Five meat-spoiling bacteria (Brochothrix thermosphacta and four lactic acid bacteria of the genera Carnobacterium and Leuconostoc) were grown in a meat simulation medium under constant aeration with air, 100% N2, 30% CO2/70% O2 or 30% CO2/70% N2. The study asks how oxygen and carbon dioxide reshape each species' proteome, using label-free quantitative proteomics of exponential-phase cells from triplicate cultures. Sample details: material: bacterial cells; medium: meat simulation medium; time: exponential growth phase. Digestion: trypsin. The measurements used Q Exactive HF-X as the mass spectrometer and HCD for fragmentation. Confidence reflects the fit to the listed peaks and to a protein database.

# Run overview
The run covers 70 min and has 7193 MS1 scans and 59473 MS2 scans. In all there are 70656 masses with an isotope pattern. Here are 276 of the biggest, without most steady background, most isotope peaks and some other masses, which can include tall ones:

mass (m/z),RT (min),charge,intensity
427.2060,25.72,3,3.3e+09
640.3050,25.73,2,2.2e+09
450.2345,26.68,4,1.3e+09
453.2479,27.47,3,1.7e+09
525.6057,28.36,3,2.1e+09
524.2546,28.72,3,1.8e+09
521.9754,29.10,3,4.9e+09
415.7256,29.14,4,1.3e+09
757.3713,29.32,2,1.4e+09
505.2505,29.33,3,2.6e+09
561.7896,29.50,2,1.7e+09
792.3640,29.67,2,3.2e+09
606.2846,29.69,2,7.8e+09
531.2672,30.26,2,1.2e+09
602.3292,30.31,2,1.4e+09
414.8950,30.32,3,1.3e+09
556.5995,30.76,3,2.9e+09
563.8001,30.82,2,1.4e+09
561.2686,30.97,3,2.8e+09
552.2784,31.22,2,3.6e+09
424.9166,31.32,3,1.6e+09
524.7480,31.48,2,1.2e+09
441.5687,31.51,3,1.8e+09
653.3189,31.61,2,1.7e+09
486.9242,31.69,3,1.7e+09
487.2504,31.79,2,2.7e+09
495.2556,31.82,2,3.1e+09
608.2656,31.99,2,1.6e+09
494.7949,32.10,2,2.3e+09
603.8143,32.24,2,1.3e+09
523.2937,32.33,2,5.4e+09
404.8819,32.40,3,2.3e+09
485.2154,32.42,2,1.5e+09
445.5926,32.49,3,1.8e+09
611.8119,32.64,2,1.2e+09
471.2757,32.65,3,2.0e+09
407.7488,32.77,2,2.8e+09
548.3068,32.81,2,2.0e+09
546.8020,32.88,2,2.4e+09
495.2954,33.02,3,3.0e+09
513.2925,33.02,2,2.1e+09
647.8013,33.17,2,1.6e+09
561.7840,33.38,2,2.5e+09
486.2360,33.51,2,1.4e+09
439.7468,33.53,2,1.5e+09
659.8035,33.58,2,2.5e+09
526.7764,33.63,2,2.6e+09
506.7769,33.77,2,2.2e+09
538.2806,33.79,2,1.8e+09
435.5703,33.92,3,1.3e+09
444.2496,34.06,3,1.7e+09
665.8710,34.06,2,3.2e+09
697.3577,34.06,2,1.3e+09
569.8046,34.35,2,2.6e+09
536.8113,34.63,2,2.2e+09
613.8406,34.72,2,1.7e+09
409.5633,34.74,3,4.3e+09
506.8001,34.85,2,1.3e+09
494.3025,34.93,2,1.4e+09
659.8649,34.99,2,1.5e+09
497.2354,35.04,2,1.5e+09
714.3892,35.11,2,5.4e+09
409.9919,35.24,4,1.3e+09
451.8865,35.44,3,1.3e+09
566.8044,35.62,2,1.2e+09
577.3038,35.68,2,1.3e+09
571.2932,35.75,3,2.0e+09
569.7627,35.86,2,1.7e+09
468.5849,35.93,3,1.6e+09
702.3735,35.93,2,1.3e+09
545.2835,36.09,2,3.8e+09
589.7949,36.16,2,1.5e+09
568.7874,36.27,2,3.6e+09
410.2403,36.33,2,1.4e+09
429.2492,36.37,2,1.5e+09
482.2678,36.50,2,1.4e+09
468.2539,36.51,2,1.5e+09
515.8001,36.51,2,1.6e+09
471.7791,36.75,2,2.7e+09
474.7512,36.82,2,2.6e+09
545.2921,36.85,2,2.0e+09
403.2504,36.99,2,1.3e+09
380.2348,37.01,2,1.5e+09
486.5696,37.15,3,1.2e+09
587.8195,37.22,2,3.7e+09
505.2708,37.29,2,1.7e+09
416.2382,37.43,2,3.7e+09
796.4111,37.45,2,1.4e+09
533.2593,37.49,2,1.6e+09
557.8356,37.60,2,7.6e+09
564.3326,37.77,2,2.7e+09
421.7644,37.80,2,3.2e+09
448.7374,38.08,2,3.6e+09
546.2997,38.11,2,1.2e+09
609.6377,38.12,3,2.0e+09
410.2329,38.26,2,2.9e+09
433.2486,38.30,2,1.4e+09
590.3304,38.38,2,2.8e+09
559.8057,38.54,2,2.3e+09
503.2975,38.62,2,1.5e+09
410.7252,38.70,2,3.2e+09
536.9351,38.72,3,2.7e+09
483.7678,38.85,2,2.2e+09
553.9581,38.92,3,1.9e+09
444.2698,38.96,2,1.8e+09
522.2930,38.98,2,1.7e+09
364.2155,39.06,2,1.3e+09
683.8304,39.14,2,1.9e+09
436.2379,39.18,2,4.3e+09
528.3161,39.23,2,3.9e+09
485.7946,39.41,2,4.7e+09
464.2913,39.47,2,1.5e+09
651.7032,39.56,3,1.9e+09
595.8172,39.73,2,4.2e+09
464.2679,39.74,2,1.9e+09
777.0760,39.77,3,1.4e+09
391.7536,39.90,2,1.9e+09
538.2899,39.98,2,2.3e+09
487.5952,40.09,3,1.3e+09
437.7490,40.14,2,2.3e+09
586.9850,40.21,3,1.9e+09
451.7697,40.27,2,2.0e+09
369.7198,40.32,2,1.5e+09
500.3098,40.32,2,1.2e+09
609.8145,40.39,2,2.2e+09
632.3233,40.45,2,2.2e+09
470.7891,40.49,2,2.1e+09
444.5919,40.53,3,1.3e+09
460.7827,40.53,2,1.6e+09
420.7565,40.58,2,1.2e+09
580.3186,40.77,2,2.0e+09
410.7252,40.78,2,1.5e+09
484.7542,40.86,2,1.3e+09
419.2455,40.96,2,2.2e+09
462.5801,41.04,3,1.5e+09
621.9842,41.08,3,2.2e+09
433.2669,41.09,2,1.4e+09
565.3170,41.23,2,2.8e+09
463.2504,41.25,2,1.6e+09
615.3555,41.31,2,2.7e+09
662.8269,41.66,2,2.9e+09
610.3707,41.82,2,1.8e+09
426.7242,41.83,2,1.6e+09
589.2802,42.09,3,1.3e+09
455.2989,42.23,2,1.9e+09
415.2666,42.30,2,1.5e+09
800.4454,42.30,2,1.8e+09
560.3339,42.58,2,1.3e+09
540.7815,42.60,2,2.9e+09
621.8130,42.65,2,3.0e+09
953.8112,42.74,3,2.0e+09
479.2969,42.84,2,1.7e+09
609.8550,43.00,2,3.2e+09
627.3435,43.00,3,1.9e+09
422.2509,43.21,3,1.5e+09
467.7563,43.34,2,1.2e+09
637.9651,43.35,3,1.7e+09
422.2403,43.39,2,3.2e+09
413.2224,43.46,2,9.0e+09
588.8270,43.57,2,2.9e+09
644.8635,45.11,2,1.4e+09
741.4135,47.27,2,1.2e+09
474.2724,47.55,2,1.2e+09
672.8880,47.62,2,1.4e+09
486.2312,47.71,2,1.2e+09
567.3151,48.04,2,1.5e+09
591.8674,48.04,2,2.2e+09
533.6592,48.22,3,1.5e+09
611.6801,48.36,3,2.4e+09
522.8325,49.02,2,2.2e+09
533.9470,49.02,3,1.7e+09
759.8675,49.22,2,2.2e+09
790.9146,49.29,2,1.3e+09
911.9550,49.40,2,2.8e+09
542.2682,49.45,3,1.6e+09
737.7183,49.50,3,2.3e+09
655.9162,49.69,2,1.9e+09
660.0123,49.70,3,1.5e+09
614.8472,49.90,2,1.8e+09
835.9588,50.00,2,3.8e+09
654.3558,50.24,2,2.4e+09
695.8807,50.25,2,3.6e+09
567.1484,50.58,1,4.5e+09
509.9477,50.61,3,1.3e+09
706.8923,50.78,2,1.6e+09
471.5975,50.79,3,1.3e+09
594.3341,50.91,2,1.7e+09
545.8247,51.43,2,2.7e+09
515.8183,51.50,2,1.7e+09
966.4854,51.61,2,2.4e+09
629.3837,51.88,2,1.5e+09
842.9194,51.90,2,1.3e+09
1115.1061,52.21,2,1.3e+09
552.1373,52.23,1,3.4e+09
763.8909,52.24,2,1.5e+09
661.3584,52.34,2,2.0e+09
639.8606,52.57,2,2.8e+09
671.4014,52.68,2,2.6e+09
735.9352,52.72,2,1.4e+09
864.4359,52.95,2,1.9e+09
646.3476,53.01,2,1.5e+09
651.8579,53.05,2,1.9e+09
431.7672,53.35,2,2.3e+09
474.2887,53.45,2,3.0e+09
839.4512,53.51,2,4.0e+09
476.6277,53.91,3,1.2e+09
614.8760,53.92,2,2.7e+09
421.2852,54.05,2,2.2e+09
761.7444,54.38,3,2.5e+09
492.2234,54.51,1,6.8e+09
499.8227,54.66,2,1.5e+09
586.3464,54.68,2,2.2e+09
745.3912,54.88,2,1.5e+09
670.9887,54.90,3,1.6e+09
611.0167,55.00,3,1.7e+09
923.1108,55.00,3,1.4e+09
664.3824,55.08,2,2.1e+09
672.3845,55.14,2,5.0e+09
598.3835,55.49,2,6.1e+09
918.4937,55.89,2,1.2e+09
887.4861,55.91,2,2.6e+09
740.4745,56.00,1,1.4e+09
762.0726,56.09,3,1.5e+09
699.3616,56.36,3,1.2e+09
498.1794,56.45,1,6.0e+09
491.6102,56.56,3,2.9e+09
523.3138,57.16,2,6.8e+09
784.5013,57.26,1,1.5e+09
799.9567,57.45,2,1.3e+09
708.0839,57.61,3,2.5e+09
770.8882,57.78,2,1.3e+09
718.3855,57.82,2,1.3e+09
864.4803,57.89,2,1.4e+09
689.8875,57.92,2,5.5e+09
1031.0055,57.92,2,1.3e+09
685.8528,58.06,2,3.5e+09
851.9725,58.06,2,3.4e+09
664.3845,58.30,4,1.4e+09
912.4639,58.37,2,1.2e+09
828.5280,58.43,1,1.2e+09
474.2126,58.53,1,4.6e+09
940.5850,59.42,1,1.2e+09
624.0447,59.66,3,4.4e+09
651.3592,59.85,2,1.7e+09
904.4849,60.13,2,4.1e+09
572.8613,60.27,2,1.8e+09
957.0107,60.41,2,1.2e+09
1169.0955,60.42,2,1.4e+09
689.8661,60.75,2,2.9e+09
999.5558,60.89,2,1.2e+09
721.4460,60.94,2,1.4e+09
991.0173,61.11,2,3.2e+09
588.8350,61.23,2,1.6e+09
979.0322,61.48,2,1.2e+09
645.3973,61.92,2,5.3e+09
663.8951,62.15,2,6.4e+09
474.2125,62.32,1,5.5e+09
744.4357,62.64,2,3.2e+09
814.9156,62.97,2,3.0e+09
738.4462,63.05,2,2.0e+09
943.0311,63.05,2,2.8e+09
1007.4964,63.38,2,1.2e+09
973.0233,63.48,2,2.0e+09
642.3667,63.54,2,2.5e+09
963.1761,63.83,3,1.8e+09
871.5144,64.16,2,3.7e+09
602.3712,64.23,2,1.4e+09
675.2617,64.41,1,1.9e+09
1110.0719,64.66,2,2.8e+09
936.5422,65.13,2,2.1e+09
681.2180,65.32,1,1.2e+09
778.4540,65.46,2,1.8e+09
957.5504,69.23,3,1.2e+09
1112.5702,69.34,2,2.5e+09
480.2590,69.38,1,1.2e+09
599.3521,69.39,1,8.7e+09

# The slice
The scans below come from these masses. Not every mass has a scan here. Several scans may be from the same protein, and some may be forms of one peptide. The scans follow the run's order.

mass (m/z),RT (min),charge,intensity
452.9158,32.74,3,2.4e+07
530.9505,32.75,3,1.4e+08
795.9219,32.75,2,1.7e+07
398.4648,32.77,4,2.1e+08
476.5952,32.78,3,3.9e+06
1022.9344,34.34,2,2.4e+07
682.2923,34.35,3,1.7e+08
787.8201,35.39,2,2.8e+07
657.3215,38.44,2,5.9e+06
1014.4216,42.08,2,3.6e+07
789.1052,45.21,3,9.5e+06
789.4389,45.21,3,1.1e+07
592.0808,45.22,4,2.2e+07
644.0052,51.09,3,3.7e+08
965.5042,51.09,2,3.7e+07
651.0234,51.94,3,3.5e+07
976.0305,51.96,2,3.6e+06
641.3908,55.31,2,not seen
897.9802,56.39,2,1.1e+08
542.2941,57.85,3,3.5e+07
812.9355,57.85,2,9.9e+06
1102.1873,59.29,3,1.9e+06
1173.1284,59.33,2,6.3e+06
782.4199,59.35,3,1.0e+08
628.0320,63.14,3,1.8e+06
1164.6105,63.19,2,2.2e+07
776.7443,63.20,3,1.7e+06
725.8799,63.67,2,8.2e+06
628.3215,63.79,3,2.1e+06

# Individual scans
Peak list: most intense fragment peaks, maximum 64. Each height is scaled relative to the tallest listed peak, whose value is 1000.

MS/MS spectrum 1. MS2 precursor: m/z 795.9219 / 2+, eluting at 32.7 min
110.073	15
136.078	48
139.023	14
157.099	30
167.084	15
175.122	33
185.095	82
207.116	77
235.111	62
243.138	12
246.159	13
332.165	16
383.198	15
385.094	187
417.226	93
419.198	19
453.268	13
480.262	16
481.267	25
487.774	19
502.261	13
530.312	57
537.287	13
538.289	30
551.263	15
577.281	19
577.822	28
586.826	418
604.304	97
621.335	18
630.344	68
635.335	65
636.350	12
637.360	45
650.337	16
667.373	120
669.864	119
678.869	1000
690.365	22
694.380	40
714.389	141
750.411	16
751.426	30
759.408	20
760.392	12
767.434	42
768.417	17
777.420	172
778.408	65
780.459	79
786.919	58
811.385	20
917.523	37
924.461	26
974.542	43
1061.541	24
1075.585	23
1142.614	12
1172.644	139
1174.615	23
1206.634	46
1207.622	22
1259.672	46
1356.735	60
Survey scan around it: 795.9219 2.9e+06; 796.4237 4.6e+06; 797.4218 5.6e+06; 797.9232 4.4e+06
Match: YAPSPTGHLHIGNAR
Reliability: very strong
Fragment annotation: 678.869 y13(2+), 586.826 y11(2+), 714.389 y14(2+), 1172.644 y11, 667.373 y6, 669.864 y13-H2O(2+), 417.226 y4, 185.095 internal PS, 780.459 y7, 207.116 a2, 630.344 y12(2+), 235.111 b2, 1356.735 y13, 786.919 prec-H2O(2+), 530.312 y5, 136.078 imm(Y), 1259.672 y12, 974.542 y9, 917.523 y8, 175.122 y1, 157.099 internal PS-CO, 577.822 y11-H2O(2+), 1174.615 b11, 1075.585 y10, 811.385 b8, 577.281 internal PSPTGH, 419.198 b4, 487.774 y9(2+), 621.335 y12-H2O(2+), 332.165 b3, 167.084 internal PS-H2O, 383.198 internal PSPT, 110.073 imm(H), 246.159 y2

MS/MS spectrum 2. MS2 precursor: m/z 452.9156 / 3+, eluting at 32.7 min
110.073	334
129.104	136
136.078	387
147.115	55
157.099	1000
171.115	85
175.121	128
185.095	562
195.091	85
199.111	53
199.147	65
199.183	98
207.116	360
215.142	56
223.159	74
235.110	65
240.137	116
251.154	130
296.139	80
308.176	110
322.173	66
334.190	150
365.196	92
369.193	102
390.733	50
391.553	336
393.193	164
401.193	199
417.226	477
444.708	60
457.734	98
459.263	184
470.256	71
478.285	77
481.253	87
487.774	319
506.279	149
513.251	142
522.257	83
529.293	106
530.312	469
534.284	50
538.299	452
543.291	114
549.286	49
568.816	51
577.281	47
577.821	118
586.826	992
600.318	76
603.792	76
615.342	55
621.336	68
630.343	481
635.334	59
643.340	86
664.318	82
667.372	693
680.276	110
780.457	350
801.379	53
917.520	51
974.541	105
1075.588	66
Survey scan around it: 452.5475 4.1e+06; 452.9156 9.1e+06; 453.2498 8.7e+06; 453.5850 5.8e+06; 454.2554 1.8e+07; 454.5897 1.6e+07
Against scan 1, this peptide measures about 234.10 Da lighter. The two peak together, so the shorter may have broken off the longer in the ion source. The peaks in common include that scan's y6, y7, y8, y9, y9(2+), y10, y11(2+) and y12(2+). Shifted by that mass: that scan's b4 to 185.095 (b2 here), b8 to 577.281 (b6 here).
Match: PSPTGHLHIGNAR
Reliability: very strong
Fragment annotation: 157.099 a2, 586.826 y11(2+), 667.372 y6, 185.095 b2, 630.343 y12(2+), 417.226 y4, 530.312 y5, 538.299 y10(2+), 780.457 y7, 391.553 y11(3+), 110.073 imm(H), 487.774 y9(2+), 459.263 y8(2+), 393.193 internal PTGH, 334.190 y6(2+), 506.279 internal PTGHL, 251.154 internal HL, 175.121 y1, 577.821 y11-H2O(2+), 308.176 internal GHL, 529.293 y10-H2O(2+), 974.541 y9, 643.340 internal PTGHLH, 195.091 internal GH, 171.115 internal IG, 296.139 internal TGH, 223.159 internal HL-CO, 621.336 y12-H2O(2+), 1075.588 y10, 199.111 internal PT, 917.520 y8, 390.733 y7(2+), 549.286 a6, 577.281 b6

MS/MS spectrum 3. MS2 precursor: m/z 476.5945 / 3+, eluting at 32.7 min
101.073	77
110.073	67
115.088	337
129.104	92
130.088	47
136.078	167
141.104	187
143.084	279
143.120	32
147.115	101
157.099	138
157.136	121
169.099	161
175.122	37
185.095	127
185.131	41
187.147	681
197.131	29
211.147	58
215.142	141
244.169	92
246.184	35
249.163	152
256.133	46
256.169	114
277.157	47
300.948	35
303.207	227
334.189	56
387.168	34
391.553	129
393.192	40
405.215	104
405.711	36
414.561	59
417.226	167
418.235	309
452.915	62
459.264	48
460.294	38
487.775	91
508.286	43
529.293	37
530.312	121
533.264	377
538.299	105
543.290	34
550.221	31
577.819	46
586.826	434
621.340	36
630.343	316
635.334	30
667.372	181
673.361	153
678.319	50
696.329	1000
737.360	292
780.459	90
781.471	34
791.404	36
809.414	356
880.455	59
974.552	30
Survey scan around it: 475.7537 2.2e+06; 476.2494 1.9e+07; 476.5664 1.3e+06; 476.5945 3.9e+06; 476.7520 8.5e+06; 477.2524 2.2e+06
Against scan 2, the neutral mass is about 71.04 Da heavier. Recurring here: scan 2's y6(2+), y7, y8(2+), y9(2+), y10(2+), y11(2+), y11(3+) and y12(2+). Moved by the same mass: scan 2's b2 to 256.133 (b3 here).
Match: APSPTGHLHIGNAR
Reliability: very strong
Fragment annotation: 586.826 y11(2+), 630.343 y12(2+), 141.104 a2, 667.372 y6, 417.226 y4, 169.099 b2, 391.553 y11(3+), 530.312 y5, 538.299 y10(2+), 487.775 y9(2+), 780.459 y7, 110.073 imm(H), 452.915 y13(3+), 880.455 b9-H2O, 334.189 y6(2+), 459.264 y8(2+), 577.819 y11-H2O(2+), 256.133 b3, 393.192 internal PTGH, 175.122 y1, 529.293 y10-H2O(2+), 621.340 y12-H2O(2+)

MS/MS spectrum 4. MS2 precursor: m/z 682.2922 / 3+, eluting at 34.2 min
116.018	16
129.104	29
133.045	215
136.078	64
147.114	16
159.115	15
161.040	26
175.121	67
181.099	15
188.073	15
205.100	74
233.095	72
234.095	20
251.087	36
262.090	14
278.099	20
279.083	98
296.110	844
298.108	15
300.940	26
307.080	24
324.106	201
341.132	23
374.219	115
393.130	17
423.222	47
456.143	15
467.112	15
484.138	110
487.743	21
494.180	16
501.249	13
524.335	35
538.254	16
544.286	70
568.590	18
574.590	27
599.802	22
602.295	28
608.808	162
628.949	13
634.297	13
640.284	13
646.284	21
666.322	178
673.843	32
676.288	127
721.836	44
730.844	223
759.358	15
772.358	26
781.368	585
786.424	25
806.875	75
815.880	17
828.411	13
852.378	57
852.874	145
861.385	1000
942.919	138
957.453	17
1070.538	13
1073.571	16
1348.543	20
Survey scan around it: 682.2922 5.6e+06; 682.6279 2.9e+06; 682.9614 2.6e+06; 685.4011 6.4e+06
Match: C[+57.0215]YC[+57.0215]TEDELEAERDAQR
Reliability: very strong
Fragment annotation: 861.385 y14(2+), 296.110 a2, 781.368 y13(2+), 730.844 y12(2+), 133.045 a1, 324.106 b2, 666.322 y11(2+), 608.808 y10(2+), 852.874 y14-NH3(2+), 942.919 y15(2+), 676.288 prec-H2O(3+), 374.219 y3, 484.138 b3, 544.286 y9(2+), 175.121 y1, 136.078 imm(Y), 852.378 y14-H2O(2+), 423.222 y7(2+), 721.836 y12-H2O(2+), 574.590 y14(3+), 772.358 y13-H2O(2+), 599.802 y10-H2O(2+), 487.743 y8(2+), 234.095 internal C[+57.0215]T-CO, 957.453 y8-NH3, 456.143 a3, 262.090 internal C[+57.0215]T, 628.949 y15(3+), 1070.538 y9-NH3, 828.411 y7-NH3

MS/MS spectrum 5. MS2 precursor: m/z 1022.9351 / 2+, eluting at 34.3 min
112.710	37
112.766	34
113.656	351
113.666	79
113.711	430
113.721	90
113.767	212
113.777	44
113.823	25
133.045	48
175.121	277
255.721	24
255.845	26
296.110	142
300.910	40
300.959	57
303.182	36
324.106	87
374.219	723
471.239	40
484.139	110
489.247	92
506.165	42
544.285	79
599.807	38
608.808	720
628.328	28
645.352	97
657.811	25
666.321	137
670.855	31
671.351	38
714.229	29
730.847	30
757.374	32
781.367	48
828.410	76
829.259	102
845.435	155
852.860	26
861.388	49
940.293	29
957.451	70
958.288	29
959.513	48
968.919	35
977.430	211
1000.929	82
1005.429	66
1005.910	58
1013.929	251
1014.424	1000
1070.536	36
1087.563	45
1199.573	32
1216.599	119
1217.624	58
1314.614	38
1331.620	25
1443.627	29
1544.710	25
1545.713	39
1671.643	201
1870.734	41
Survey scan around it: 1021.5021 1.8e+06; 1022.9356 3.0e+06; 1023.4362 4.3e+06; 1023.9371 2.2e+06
Same neutral mass as scan 4, at another charge and at about the same time. Recurring here: scan 4's y1, y3, y9(2+), y10(2+), y11(2+), y12(2+), y13(2+) and y14(2+).
Match: C[+57.0215]YC[+57.0215]TEDELEAERDAQR
Reliability: very strong
Fragment annotation: 1014.424 prec-NH3(2+), 374.219 y3, 608.808 y10(2+), 175.121 y1, 1013.929 prec-H2O(2+), 1671.643 b13, 845.435 y7, 296.110 a2, 666.321 y11(2+), 1216.599 y10, 484.139 b3, 829.259 b6, 645.352 y5, 489.247 y4, 324.106 b2, 544.285 y9(2+), 828.410 y7-NH3, 957.451 y8-NH3, 861.388 y14(2+), 133.045 a1, 781.367 y13(2+), 1087.563 y9, 506.165 internal C[+57.0215]TED, 1870.734 b15, 471.239 y4-H2O, 1545.713 y13-NH3 isotope, 1314.614 y11-NH3, 599.807 y10-H2O(2+), 303.182 y2, 1070.536 y9-NH3, 1199.573 y10-NH3, 757.374 y6-NH3, 730.847 y12(2+), 714.229 b5, 940.293 b7-H2O, 628.328 y5-NH3, 852.860 y14-NH3(2+), 1331.620 y11, 657.811 y11-NH3(2+), 1544.710 y13-NH3

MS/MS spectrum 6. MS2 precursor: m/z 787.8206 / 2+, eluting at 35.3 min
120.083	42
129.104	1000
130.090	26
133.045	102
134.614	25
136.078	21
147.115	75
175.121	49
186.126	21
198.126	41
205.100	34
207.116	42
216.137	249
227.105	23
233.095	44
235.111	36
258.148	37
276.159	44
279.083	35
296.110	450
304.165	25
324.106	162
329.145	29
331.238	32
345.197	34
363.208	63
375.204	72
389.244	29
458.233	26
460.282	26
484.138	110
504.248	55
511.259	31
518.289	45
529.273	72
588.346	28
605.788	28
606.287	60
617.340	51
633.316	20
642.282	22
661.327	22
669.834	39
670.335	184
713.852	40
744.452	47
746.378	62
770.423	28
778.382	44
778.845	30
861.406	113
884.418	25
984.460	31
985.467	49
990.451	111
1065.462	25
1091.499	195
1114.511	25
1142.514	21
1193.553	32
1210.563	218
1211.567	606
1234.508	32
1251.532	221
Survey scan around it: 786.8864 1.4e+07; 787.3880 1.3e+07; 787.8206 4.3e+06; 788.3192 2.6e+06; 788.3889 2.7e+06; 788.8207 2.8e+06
Compared with scan 4, the neutral mass is about 470.23 Da lighter. Shared peaks include that scan's b2, b3 and y1.
Match: C[+57.0215]YC[+57.0215]TEDELEAER
Reliability: very strong
Fragment annotation: 296.110 a2, 1251.532 y10, 1091.499 y9, 324.106 b2, 861.406 y7, 990.451 y8, 484.138 b3, 133.045 a1, 375.204 y3, 746.378 y6, 504.248 y4, 175.121 y1, 1234.508 y10-NH3, 304.165 y2, 136.078 imm(Y)

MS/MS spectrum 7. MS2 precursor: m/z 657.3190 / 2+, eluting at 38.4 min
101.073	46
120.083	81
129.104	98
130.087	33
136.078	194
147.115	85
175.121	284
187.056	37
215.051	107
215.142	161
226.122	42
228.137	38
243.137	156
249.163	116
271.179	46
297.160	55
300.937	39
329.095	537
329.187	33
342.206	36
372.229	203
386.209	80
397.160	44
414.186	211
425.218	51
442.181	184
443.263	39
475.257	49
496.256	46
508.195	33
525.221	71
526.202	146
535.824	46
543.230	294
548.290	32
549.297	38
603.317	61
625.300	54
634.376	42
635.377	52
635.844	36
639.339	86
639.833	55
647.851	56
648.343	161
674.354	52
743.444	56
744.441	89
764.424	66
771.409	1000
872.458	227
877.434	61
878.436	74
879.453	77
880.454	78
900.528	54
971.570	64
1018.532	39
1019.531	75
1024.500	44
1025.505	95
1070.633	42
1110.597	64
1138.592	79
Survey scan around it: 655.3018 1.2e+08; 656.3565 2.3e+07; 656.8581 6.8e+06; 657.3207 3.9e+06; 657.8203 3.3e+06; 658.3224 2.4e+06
Match: C[+39.9949]ANLTPAQQAEK
Reliability: moderate
Fragment annotation: 771.409 y7, 329.095 b3, 543.230 b5, 872.458 y8, 414.186 a4, 442.181 b4, 215.142 internal LT, 526.202 b5-NH3, 215.051 b2, 129.104 y1-H2O, 147.115 y1, 386.209 y7(2+), 525.221 b5-H2O, 603.317 y5, 297.160 internal PAQ, 625.300 internal PAQQAE, 674.354 y6, 425.218 internal PAQQ, 475.257 y4, 101.073 imm(Q), 496.256 internal PAQQA, 228.137 internal NL, 187.056 a2, 329.187 y3-H2O, 130.087 y1-NH3

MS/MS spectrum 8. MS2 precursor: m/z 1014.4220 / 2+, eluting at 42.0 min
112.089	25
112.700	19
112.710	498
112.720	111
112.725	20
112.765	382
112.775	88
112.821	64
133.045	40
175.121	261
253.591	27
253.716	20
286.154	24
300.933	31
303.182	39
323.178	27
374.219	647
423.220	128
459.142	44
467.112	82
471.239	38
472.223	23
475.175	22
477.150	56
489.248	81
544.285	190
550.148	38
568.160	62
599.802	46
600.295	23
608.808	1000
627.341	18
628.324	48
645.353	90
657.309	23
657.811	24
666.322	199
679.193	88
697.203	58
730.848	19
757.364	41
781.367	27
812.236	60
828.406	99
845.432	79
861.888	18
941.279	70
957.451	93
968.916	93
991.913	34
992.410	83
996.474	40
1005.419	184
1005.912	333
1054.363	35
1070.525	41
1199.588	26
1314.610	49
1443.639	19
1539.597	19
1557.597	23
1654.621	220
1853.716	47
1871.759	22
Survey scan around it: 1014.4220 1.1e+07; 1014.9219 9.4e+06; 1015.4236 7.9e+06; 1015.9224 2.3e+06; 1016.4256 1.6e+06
Match: none found

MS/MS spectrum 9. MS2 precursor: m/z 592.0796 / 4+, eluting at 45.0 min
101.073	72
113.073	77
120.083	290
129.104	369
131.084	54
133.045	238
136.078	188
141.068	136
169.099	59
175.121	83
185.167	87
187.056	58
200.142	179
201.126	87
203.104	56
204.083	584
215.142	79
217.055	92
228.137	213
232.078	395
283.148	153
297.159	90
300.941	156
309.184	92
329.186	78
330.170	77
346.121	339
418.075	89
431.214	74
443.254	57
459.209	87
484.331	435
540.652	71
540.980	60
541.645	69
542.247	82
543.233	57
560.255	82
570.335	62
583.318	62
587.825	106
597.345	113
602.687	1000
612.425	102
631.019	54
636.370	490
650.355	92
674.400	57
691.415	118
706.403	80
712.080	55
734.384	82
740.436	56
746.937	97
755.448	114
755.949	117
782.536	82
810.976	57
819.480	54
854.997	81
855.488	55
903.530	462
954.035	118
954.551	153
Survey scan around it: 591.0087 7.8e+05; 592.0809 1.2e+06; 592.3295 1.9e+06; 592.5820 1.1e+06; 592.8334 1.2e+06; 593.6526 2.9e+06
Match: C[+57.0215]ANLTPAQQAEKEAAGLKPVIR
Reliability: very strong
Fragment annotation: 602.687 y17(3+), 204.083 a2, 636.370 y18(3+), 903.530 y17(2+), 484.331 y4, 232.078 b2, 346.121 b3, 133.045 a1, 228.137 internal NL, 200.142 internal NL-CO, 691.415 y13(2+), 954.035 y18(2+), 755.949 y14(2+) isotope, 755.448 y14(2+), 587.825 prec-NH3(4+), 612.425 y5, 746.937 y14-NH3(2+), 297.159 internal PAQ, 459.209 b4, 175.121 y1, 542.247 b5-H2O, 782.536 y7, 560.255 b5, 854.997 y16(2+), 215.142 internal LT, 329.186 internal NLT, 431.214 a4, 101.073 imm(Q), 570.335 y16(3+), 169.099 internal PA, 543.233 b5-NH3, 810.976 y15-NH3(2+), 712.080 y20(3+), 819.480 y15(2+)

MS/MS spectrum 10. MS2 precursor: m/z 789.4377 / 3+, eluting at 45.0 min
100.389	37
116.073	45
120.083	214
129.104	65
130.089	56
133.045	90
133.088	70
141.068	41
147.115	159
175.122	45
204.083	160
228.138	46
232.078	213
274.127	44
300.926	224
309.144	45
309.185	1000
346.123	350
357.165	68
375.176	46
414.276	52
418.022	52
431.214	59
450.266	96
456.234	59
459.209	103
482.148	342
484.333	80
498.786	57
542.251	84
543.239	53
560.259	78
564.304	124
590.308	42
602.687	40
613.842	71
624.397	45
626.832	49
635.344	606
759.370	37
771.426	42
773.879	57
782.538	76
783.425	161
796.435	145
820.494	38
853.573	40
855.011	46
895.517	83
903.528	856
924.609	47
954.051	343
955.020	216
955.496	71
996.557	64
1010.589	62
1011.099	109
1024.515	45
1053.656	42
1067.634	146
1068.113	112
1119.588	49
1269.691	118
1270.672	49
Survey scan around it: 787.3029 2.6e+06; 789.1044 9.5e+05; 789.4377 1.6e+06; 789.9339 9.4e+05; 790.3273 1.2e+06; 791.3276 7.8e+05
Match: C[+57.0215]ANLTPAQQAEKEAAGLKPVIR picked at isotope +1
Reliability: strong
Fragment annotation: 903.528 y17(2+), 346.123 b3, 954.051 y18(2+), 232.078 b2, 783.425 prec-NH3(3+), 204.083 a2, 1011.099 y19(2+) isotope, 459.209 b4, 133.045 a1, 542.251 b5-H2O, 484.333 y4, 560.259 b5, 782.538 y7, 1010.589 y19(2+), 431.214 a4, 924.609 y9, 175.122 y1, 1053.656 y10, 853.573 y8

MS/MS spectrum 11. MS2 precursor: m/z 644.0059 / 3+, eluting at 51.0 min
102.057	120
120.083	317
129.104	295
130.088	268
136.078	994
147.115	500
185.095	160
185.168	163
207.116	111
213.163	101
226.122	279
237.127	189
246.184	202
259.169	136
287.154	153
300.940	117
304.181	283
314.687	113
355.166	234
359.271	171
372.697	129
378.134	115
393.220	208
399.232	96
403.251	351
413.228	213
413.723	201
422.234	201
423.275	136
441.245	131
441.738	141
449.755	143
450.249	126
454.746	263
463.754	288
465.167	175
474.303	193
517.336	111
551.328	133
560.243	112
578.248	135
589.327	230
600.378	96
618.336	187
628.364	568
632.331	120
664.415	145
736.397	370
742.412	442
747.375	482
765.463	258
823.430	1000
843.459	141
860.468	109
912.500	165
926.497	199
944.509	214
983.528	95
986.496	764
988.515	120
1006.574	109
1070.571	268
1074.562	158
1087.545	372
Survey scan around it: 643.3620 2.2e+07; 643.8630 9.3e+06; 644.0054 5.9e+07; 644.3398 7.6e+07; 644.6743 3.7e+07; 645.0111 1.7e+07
Match: FRVPQNTTYSFDDLVK
Reliability: very strong
Fragment annotation: 823.430 y7, 136.078 imm(Y), 986.496 y8, 628.364 b5, 147.115 y1, 742.412 b6, 1087.545 y9, 736.397 y6, 403.251 b3, 120.083 imm(F), 129.104 y1-H2O, 463.754 b8-H2O(2+), 304.181 b2, 226.122 internal PQ, 130.088 y1-NH3, 589.327 y5, 944.509 b8, 413.228 b7-H2O(2+), 246.184 y2, 413.723 b7-NH3(2+), 422.234 b7(2+), 926.497 b8-H2O, 474.303 y4, 465.167 internal SFDD, 359.271 y3, 185.168 internal LV-CO, 287.154 b2-NH3, 843.459 b7, 378.134 internal FDD, 314.687 b5(2+), 213.163 internal LV

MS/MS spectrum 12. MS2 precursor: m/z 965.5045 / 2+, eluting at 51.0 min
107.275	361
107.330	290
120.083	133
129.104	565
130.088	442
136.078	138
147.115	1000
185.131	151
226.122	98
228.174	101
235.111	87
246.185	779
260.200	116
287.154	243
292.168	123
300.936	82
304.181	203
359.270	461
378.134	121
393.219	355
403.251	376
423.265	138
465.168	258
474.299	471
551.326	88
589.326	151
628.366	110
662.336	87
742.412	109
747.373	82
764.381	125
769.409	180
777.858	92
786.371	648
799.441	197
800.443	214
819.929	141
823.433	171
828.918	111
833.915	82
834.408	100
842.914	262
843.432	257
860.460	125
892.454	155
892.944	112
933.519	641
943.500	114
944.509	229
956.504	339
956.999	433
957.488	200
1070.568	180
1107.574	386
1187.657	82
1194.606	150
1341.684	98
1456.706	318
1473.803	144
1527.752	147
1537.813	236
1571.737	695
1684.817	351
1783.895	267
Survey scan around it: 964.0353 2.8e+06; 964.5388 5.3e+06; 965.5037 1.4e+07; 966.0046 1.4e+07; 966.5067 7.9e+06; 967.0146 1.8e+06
Same neutral mass as scan 11, in a different charge state and at about the same time. The peaks in common include scan 11's b6, b8, y1, y2, y3, y4, y5 and y7.
Match: FRVPQNTTYSFDDLVK
Reliability: very strong
Fragment annotation: 147.115 y1, 246.185 y2, 1571.737 b13, 786.371 b13(2+), 129.104 y1-H2O, 474.299 y4, 359.270 y3, 130.088 y1-NH3, 956.999 prec-H2O(2+) isotope, 1107.574 b9, 403.251 b3, 1684.817 b14, 956.504 prec-H2O(2+), 1456.706 b12, 1783.895 b15, 842.914 b14(2+), 465.168 internal SFDD, 287.154 b2-NH3, 944.509 b8, 304.181 b2, 823.433 y7, 892.454 b15(2+), 589.326 y5, 1194.606 b10, 1527.752 y13, 136.078 imm(Y), 120.083 imm(F), 764.381 y13(2+), 378.134 internal FDD, 628.366 b5, 742.412 b6, 228.174 y2-H2O, 834.408 b14-NH3(2+), 226.122 internal PQ, 1341.684 b11, 777.858 b13-NH3(2+), 662.336 b11-H2O(2+), 235.111 internal SF, 833.915 b14-H2O(2+)
Probably mixed in: KYTPQEISAM[+15.9949]TLQYLK [z=2] - 260.200 y2, 292.168 b2, 393.219 b3, 423.265 y3, 551.326 y4, 747.373 b6, 860.460 b7, 1070.568 y9, 1537.813 y13

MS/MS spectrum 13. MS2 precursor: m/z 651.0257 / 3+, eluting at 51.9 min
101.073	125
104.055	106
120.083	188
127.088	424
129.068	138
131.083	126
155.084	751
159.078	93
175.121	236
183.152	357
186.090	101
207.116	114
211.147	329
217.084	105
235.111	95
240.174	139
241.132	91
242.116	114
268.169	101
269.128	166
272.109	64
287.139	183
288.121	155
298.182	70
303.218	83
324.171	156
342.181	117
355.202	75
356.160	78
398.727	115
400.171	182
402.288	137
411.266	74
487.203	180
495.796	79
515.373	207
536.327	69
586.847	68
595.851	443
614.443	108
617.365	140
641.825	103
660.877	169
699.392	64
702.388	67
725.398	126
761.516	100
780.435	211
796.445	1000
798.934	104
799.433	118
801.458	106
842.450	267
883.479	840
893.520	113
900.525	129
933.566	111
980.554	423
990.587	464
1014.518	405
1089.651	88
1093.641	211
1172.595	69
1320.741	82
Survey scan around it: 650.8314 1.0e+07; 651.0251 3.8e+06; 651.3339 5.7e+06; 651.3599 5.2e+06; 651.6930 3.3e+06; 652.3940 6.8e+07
Match: GPISFESGSVGGDFVIVKR
Reliability: very strong
Fragment annotation: 155.084 b2, 990.587 y9, 127.088 a2, 842.450 y16(2+), 175.121 y1, 515.373 y4, 120.083 imm(F), 660.877 y13(2+), 617.365 y12(2+), 240.174 a3, 402.288 y3, 725.398 y14(2+), 799.433 y15(2+) isotope, 933.566 y8, 614.443 y5, 798.934 y15(2+), 268.169 b3, 761.516 y6, 1089.651 y10, 303.218 y2, 1320.741 y13, 495.796 y9(2+), 355.202 b4, 298.182 internal PIS, 536.327 y10-H2O(2+)

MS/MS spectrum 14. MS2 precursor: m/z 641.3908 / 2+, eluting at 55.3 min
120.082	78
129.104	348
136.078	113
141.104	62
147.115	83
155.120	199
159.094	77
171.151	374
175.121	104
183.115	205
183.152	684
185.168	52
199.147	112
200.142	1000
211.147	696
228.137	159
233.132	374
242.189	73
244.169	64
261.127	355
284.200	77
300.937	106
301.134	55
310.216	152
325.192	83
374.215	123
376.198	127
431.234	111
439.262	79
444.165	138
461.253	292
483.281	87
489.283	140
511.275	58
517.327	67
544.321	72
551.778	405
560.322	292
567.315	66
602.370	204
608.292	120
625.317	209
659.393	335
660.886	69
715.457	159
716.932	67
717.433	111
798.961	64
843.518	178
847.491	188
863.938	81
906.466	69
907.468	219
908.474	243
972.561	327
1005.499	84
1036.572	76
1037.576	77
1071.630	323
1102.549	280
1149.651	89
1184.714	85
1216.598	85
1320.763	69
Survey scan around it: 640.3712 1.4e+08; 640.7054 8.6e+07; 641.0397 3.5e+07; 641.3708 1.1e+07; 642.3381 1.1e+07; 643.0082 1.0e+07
Match: PLVEQLLLSNR
Reliability: very strong
Fragment annotation: 211.147 b2, 183.152 a2, 972.561 y8, 1071.630 y9, 602.370 y5, 843.518 y7, 715.457 y6, 310.216 b3, 489.283 y4, 376.198 y3, 175.121 y1, 1184.714 y10, 439.262 b4, 567.315 b5

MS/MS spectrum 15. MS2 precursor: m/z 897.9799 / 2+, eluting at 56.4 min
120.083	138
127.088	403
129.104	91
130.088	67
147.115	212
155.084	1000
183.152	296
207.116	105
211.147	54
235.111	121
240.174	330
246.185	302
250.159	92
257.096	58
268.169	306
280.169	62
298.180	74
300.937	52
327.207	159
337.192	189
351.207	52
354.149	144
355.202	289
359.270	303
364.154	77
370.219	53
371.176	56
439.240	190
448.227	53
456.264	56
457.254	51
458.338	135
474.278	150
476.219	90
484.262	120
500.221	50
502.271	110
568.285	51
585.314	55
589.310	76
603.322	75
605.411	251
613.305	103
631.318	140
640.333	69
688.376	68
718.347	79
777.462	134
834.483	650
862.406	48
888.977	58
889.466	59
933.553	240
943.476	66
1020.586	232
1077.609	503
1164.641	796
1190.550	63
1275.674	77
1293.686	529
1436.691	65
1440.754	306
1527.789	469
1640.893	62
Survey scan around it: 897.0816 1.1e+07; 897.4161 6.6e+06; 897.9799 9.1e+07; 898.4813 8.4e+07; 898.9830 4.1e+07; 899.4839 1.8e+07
Against scan 13, this peptide measures about 156.11 Da lighter. Recurring here: scan 13's b2, b3 and b4. Moved by the same mass: scan 13's y3 to 246.185 (y2 here), y4 to 359.270 (y3 here), y5 to 458.338 (y4 here), y6 to 605.411 (y5 here), y8 to 777.462 (y7 here).
Match: GPISFESGSVGGDFVIVK
Reliability: very strong
Fragment annotation: 155.084 b2, 1164.641 y12, 834.483 y8, 1293.686 y13, 1077.609 y11, 1527.789 y15, 127.088 a2, 240.174 a3, 268.169 b3, 1440.754 y14, 359.270 y3, 246.185 y2, 183.152 internal PI-CO, 355.202 b4, 605.411 y5, 933.553 y9, 1020.586 y10, 147.115 y1, 337.192 b4-H2O, 327.207 a4, 474.278 a5, 631.318 b6, 120.083 imm(F), 458.338 y4, 777.462 y7, 235.111 internal SF, 484.262 b5-H2O, 502.271 b5, 207.116 internal SF-CO, 613.305 b6-H2O, 250.159 b3-H2O, 129.104 y1-H2O, 718.347 b7, 1275.674 y13-H2O, 364.154 internal SFE, 603.322 a6, 298.180 internal PIS, 130.088 y1-NH3, 1436.691 b15, 1190.550 b13, 280.169 internal PIS-H2O, 889.466 prec-NH3(2+), 888.977 prec-H2O(2+), 211.147 internal PI, 862.406 b9

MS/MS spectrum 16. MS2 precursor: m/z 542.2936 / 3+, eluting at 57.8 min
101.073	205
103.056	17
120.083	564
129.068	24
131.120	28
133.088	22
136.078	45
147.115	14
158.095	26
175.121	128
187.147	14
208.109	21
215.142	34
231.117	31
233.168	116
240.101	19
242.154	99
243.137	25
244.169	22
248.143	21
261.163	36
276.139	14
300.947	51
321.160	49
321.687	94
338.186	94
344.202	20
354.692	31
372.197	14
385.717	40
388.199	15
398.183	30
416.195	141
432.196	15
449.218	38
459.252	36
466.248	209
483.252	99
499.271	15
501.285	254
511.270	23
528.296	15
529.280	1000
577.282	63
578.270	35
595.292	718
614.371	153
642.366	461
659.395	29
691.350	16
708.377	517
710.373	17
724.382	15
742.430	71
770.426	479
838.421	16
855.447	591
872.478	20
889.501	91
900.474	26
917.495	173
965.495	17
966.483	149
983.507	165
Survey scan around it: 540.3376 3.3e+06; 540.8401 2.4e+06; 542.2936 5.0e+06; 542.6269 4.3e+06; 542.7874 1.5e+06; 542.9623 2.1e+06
Match: RDGSILQFIEQYR
Reliability: very strong
Fragment annotation: 529.280 b5, 595.292 y4, 855.447 y6, 120.083 imm(F), 708.377 y5, 770.426 b7, 642.366 b6, 501.285 a5, 466.248 y3, 101.073 imm(Q), 917.495 b8, 983.507 y7, 614.371 a6, 966.483 y7-NH3, 416.195 b4, 175.121 y1, 233.168 internal FI-CO, 242.154 internal LQ, 483.252 y7-H2O(2+), 338.186 y2, 321.687 b6(2+), 889.501 a8, 742.430 a7, 577.282 y4-H2O, 321.160 y2-NH3, 136.078 imm(Y), 385.717 b7(2+), 449.218 y3-NH3, 261.163 internal FI, 459.252 b8(2+), 578.270 y4-NH3, 215.142 internal IE-CO, 354.692 y5(2+), 398.183 b4-H2O, 900.474 b8-NH3, 158.095 y1-NH3, 243.137 internal IE, 511.270 b5-H2O, 248.143 internal QF-CO, 965.495 y7-H2O, 838.421 y6-NH3, 691.350 y5-NH3, 388.199 a4, 276.139 internal QF

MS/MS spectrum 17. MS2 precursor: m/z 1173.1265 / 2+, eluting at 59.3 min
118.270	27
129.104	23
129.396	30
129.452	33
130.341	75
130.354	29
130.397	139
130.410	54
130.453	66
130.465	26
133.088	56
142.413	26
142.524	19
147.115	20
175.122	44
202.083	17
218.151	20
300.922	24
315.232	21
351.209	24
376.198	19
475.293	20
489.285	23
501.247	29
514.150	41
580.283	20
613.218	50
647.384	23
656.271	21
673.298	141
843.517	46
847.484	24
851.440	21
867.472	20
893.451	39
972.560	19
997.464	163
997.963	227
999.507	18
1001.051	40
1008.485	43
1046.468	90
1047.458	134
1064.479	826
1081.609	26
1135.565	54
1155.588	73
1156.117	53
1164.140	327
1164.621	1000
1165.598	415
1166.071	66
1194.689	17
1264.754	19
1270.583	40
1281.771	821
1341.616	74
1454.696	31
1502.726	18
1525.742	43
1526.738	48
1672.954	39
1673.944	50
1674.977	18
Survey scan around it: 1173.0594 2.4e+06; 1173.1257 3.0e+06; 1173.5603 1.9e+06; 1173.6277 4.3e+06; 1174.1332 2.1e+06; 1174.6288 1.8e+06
Relative to scan 14, the neutral mass is about 1063.47 Da heavier. The peaks in common include scan 14's y1, y3, y4, y7 and y8. Moved by the same mass: that scan's b4 to 1502.726 (b13 here).
Match: QSERGDIYDPLVEQLLLSNR
Reliability: strong
Fragment annotation: 1164.621 prec-NH3(2+), 1064.479 b9, 1281.771 y11, 673.298 b6, 1047.458 b9-NH3, 1046.468 b9-H2O, 1673.944 y14 isotope, 843.517 y7, 175.122 y1, 1001.051 y17(2+), 1672.954 y14, 501.247 b4, 489.285 y4, 656.271 b6-NH3, 972.560 y8, 1264.754 y11-NH3, 376.198 y3, 1502.726 b13

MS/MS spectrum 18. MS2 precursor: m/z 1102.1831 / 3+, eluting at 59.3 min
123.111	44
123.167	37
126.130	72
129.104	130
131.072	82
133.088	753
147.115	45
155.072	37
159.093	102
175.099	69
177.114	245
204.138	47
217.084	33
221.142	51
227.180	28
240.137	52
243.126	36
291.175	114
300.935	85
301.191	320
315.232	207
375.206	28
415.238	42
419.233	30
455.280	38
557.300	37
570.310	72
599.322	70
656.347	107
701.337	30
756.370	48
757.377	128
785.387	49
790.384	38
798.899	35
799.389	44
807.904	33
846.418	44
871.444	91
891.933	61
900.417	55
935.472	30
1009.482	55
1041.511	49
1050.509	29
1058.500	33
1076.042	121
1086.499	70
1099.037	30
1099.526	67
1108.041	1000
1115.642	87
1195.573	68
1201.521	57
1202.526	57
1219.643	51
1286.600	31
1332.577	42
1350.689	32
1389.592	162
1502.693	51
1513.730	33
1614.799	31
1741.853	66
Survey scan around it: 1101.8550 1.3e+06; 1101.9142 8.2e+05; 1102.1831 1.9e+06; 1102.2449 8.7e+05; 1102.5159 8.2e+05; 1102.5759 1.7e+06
Match: RNIADGESSQLDNLTWLGMDWDEGPSNPGK picked at isotope +2
Reliability: very strong
Fragment annotation: 301.191 y3, 1389.592 y13, 129.104 y1-H2O, 757.377 b14(2+), 656.347 y7, 159.093 imm(W), 570.310 b5, 599.322 y6, 1086.499 y10, 891.933 b16-H2O(2+), 1201.521 y11, 1202.526 y11 isotope, 900.417 y9, 1502.693 y14, 785.387 y8, 756.370 b7, 204.138 y2, 147.115 y1, 799.389 b15-NH3(2+), 1332.577 y12, 415.238 y4, 455.280 b4, 243.126 y5-NH3(2+), 798.899 b15-H2O(2+), 1058.500 b10, 807.904 b15(2+), 1513.730 b14, 1286.600 b12, 1614.799 b15

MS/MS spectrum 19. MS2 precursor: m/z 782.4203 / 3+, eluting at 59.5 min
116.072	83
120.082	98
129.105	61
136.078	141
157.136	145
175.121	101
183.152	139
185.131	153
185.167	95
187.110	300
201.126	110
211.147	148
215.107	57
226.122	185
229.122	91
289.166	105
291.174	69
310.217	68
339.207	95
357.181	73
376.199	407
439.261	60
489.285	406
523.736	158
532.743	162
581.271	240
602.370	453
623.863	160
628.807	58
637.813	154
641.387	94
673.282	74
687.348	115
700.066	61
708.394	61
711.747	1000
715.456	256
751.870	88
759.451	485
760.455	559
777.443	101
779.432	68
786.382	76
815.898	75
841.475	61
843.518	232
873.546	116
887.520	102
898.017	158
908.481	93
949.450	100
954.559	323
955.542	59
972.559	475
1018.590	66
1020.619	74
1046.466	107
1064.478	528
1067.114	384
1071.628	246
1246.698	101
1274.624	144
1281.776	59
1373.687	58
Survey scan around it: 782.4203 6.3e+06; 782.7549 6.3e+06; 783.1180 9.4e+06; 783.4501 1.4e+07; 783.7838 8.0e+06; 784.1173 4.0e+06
Same neutral mass as scan 17, in a different charge state and at about the same time. Shared peaks include that scan's b9, y1, y3, y4, y7, y8 and y11.
Match: QSERGDIYDPLVEQLLLSNR
Reliability: very strong
Fragment annotation: 1064.478 b9, 972.559 y8, 602.370 y5, 376.199 y3, 489.285 y4, 715.456 y6, 1071.628 y9, 581.271 b10(2+), 843.518 y7, 532.743 b9(2+), 523.736 b9-H2O(2+), 637.813 b11(2+), 211.147 internal PL, 1274.624 b11, 136.078 imm(Y), 183.152 internal PL-CO, 687.348 b12(2+), 201.126 internal LS, 1046.466 b9-H2O, 289.166 y2, 175.121 y1, 949.450 b8, 641.387 y11(2+), 229.122 internal DI, 751.870 b13(2+), 786.382 b7, 815.898 b14(2+), 357.181 internal VEQ, 310.217 internal PLV, 439.261 internal PLVE, 955.542 y8-NH3, 1281.776 y11, 628.807 b11-H2O(2+), 1373.687 b12

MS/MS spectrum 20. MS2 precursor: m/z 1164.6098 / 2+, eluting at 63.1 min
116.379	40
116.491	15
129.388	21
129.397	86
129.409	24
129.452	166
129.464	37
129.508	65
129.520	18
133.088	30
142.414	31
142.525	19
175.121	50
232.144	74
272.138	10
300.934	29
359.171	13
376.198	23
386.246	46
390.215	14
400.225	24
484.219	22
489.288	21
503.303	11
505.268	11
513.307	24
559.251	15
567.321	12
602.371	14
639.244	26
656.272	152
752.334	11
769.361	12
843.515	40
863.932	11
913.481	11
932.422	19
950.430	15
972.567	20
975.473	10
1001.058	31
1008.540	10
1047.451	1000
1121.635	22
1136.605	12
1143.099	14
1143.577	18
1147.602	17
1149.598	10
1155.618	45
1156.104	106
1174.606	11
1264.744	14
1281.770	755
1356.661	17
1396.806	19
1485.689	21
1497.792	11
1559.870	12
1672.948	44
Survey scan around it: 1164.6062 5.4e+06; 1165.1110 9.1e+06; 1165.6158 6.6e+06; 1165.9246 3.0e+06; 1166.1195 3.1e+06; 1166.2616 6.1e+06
Compared with scan 17, this peptide measures about 17.03 Da lighter. Recurring here: that scan's y1, y3, y4, y7, y8, y11, y14 and y17(2+). Shifted by that mass: that scan's b4 to 484.219, b6 to 656.272, b9 to 1047.451.
Match: [-17.0265]-QSERGDIYDPLVEQLLLSNR
Reliability: very strong
Fragment annotation: 1047.451 b9, 1281.770 y11, 656.272 b6, 1156.104 prec-NH3(2+), 175.121 y1, 1672.948 y14, 843.515 y7, 1001.058 y17(2+), 639.244 b6-NH3, 376.198 y3, 484.219 b4, 489.288 y4, 972.567 y8, 1396.806 y12, 932.422 b8, 1356.661 b12, 602.371 y5, 1264.744 y11-NH3, 359.171 y3-NH3, 769.361 b7, 1559.870 y13, 567.321 internal PLVEQ, 863.932 b15(2+), 752.334 b7-NH3, 272.138 y2-NH3

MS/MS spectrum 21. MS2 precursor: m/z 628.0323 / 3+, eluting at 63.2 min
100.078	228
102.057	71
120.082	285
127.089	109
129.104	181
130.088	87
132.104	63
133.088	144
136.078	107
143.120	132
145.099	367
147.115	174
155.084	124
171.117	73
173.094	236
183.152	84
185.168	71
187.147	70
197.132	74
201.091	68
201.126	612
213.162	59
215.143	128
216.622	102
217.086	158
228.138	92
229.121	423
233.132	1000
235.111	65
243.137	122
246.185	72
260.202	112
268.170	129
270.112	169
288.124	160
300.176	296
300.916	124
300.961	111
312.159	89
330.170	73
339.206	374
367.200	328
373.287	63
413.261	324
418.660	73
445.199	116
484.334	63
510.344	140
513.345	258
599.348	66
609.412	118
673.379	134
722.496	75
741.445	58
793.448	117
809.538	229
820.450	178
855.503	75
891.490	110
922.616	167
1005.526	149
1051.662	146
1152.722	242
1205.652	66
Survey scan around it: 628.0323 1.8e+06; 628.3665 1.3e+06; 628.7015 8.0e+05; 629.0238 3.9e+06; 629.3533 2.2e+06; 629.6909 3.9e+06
Match: ATDLDTLTDLSLIHLIK
Reliability: very strong
Fragment annotation: 145.099 a2, 1152.722 y10, 173.094 b2, 129.104 y1-H2O, 147.115 y1, 270.112 b3-H2O, 288.124 b3, 1051.662 y9, 510.344 y4, 155.084 b2-H2O, 260.202 y2, 130.088 y1-NH3, 855.503 y15(2+), 187.147 y3(2+), 373.287 y3, 741.445 y13(2+)
Probably mixed in: DLAPLGITVNAFC[+57.0215]PGIVK [z=3] - 229.121 b2, 246.185 y2, 513.345 y5, 673.379 y6, 820.450 y7, 891.490 y8, 1205.652 y11

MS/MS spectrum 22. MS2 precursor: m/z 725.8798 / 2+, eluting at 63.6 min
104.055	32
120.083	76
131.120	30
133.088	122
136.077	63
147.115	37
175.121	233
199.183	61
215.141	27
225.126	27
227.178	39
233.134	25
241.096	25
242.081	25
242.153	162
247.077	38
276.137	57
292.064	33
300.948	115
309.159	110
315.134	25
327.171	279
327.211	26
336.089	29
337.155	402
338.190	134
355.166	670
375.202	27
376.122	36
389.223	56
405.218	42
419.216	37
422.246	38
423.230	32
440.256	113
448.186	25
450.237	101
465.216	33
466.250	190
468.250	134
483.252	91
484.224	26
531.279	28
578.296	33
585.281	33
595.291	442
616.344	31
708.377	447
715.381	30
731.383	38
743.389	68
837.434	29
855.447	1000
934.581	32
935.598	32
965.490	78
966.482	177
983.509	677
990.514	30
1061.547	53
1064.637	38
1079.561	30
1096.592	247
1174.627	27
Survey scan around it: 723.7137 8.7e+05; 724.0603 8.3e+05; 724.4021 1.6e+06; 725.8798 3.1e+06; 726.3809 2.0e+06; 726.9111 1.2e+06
Match: D[-18.0106]GSILQFIEQYR
Reliability: weak
Runners-up: DGS[-18.0106]ILQFIEQYR - very weak
Fragment annotation (top candidate): 855.447 y6, 983.509 y7, 355.166 b4, 708.377 y5, 595.291 y4, 337.155 b4-H2O, 327.171 a4, 1096.592 y8, 175.121 y1, 466.250 y3, 966.482 y7-NH3, 242.153 internal LQ, 468.250 b5, 338.190 y2, 440.256 a5, 450.237 b5-H2O, 483.252 y7-H2O(2+), 965.490 y7-H2O, 120.083 imm(F), 743.389 b7, 136.077 imm(Y), 199.183 internal IL-CO, 276.137 internal QF, 389.223 internal LQF, 227.178 internal IL, 578.296 b6-H2O, 1079.561 y8-NH3, 837.434 y6-H2O, 242.081 b3

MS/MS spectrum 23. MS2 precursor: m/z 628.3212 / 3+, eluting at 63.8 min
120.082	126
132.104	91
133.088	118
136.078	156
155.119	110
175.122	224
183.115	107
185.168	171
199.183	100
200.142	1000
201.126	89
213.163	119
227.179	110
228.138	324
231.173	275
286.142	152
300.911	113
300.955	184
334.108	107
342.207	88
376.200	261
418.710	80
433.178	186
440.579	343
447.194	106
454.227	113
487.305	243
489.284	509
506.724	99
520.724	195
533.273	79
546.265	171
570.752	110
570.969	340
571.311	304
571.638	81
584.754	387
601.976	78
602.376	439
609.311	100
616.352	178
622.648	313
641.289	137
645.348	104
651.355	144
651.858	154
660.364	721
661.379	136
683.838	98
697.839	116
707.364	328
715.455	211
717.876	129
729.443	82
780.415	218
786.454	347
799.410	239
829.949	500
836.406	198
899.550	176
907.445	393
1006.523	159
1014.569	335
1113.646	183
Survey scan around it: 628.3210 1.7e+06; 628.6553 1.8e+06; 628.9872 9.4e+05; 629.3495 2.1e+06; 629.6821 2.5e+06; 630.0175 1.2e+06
Match: GDIYDPLVEQLLLSNR plus a calcium ion in place of two protons (+37.947 Da), site not determined
Reliability: weak
Fragment annotation: 660.364 y11(2+), 489.284 y4, 602.376 y5, 570.969 y14(3+), 622.648 prec-NH3(3+), 376.200 y3, 799.410 y13(2+), 175.122 y1, 715.455 y6, 136.078 imm(Y), 651.858 y11-H2O(2+) isotope, 286.142 b3, 651.355 y11-H2O(2+), 717.876 y12(2+), 609.311 y15(3+), 533.273 y13(3+)

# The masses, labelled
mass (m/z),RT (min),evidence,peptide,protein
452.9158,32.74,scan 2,PSPTGHLHIGNAR,gltX
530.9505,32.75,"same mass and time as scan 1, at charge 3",YAPSPTGHLHIGNAR,gltX
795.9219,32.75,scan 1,YAPSPTGHLHIGNAR,gltX
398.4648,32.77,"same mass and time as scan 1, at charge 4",YAPSPTGHLHIGNAR,gltX
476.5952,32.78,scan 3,APSPTGHLHIGNAR,gltX
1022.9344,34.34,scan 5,C[+57.0215]YC[+57.0215]TEDELEAERDAQR,gltX
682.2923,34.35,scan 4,C[+57.0215]YC[+57.0215]TEDELEAERDAQR,gltX
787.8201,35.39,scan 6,C[+57.0215]YC[+57.0215]TEDELEAER,gltX
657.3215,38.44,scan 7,C[+39.9949]ANLTPAQQAEK (uncertain),"gltX, if the peptide is right"
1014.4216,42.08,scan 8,unlabelled,-
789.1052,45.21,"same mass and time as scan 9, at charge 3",C[+57.0215]ANLTPAQQAEKEAAGLKPVIR,gltX
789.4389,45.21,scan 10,C[+57.0215]ANLTPAQQAEKEAAGLKPVIR picked at isotope +1,gltX
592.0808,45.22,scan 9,C[+57.0215]ANLTPAQQAEKEAAGLKPVIR,gltX
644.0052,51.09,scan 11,FRVPQNTTYSFDDLVK,gltX
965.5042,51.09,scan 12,FRVPQNTTYSFDDLVK,gltX
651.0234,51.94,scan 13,GPISFESGSVGGDFVIVKR,gltX
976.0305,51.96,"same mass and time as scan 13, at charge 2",GPISFESGSVGGDFVIVKR,gltX
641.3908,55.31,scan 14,PLVEQLLLSNR,gltX
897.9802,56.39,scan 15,GPISFESGSVGGDFVIVK,gltX
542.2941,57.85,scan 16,RDGSILQFIEQYR,gltX
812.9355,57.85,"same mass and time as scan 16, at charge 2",RDGSILQFIEQYR,gltX
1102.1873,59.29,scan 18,RNIADGESSQLDNLTWLGMDWDEGPSNPGK picked at isotope +2,gltX
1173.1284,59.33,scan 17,QSERGDIYDPLVEQLLLSNR,gltX
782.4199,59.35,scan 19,QSERGDIYDPLVEQLLLSNR,gltX
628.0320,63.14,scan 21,ATDLDTLTDLSLIHLIK,a variant or close relative of gltX
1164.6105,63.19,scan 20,[-17.0265]-QSERGDIYDPLVEQLLLSNR,gltX
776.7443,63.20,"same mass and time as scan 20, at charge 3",[-17.0265]-QSERGDIYDPLVEQLLLSNR,gltX
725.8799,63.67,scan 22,D[-18.0106]GSILQFIEQYR (site uncertain),gltX
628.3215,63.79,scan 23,"GDIYDPLVEQLLLSNR plus a calcium ion in place of two protons (+37.947 Da), site not determined (only a guess)","gltX, if the peptide is right"

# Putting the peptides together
- Scans 1, 2, 3, 4, 5, 6, 9, 10, 11, 12, 13, 14, 15, 16, 17, 18, 19, 20, 21 and 22: 15 peptides of Glutamate--tRNA ligase (gltX, A0A7Z8G574) or of its close relatives. Scans 7 and 23 may belong here too.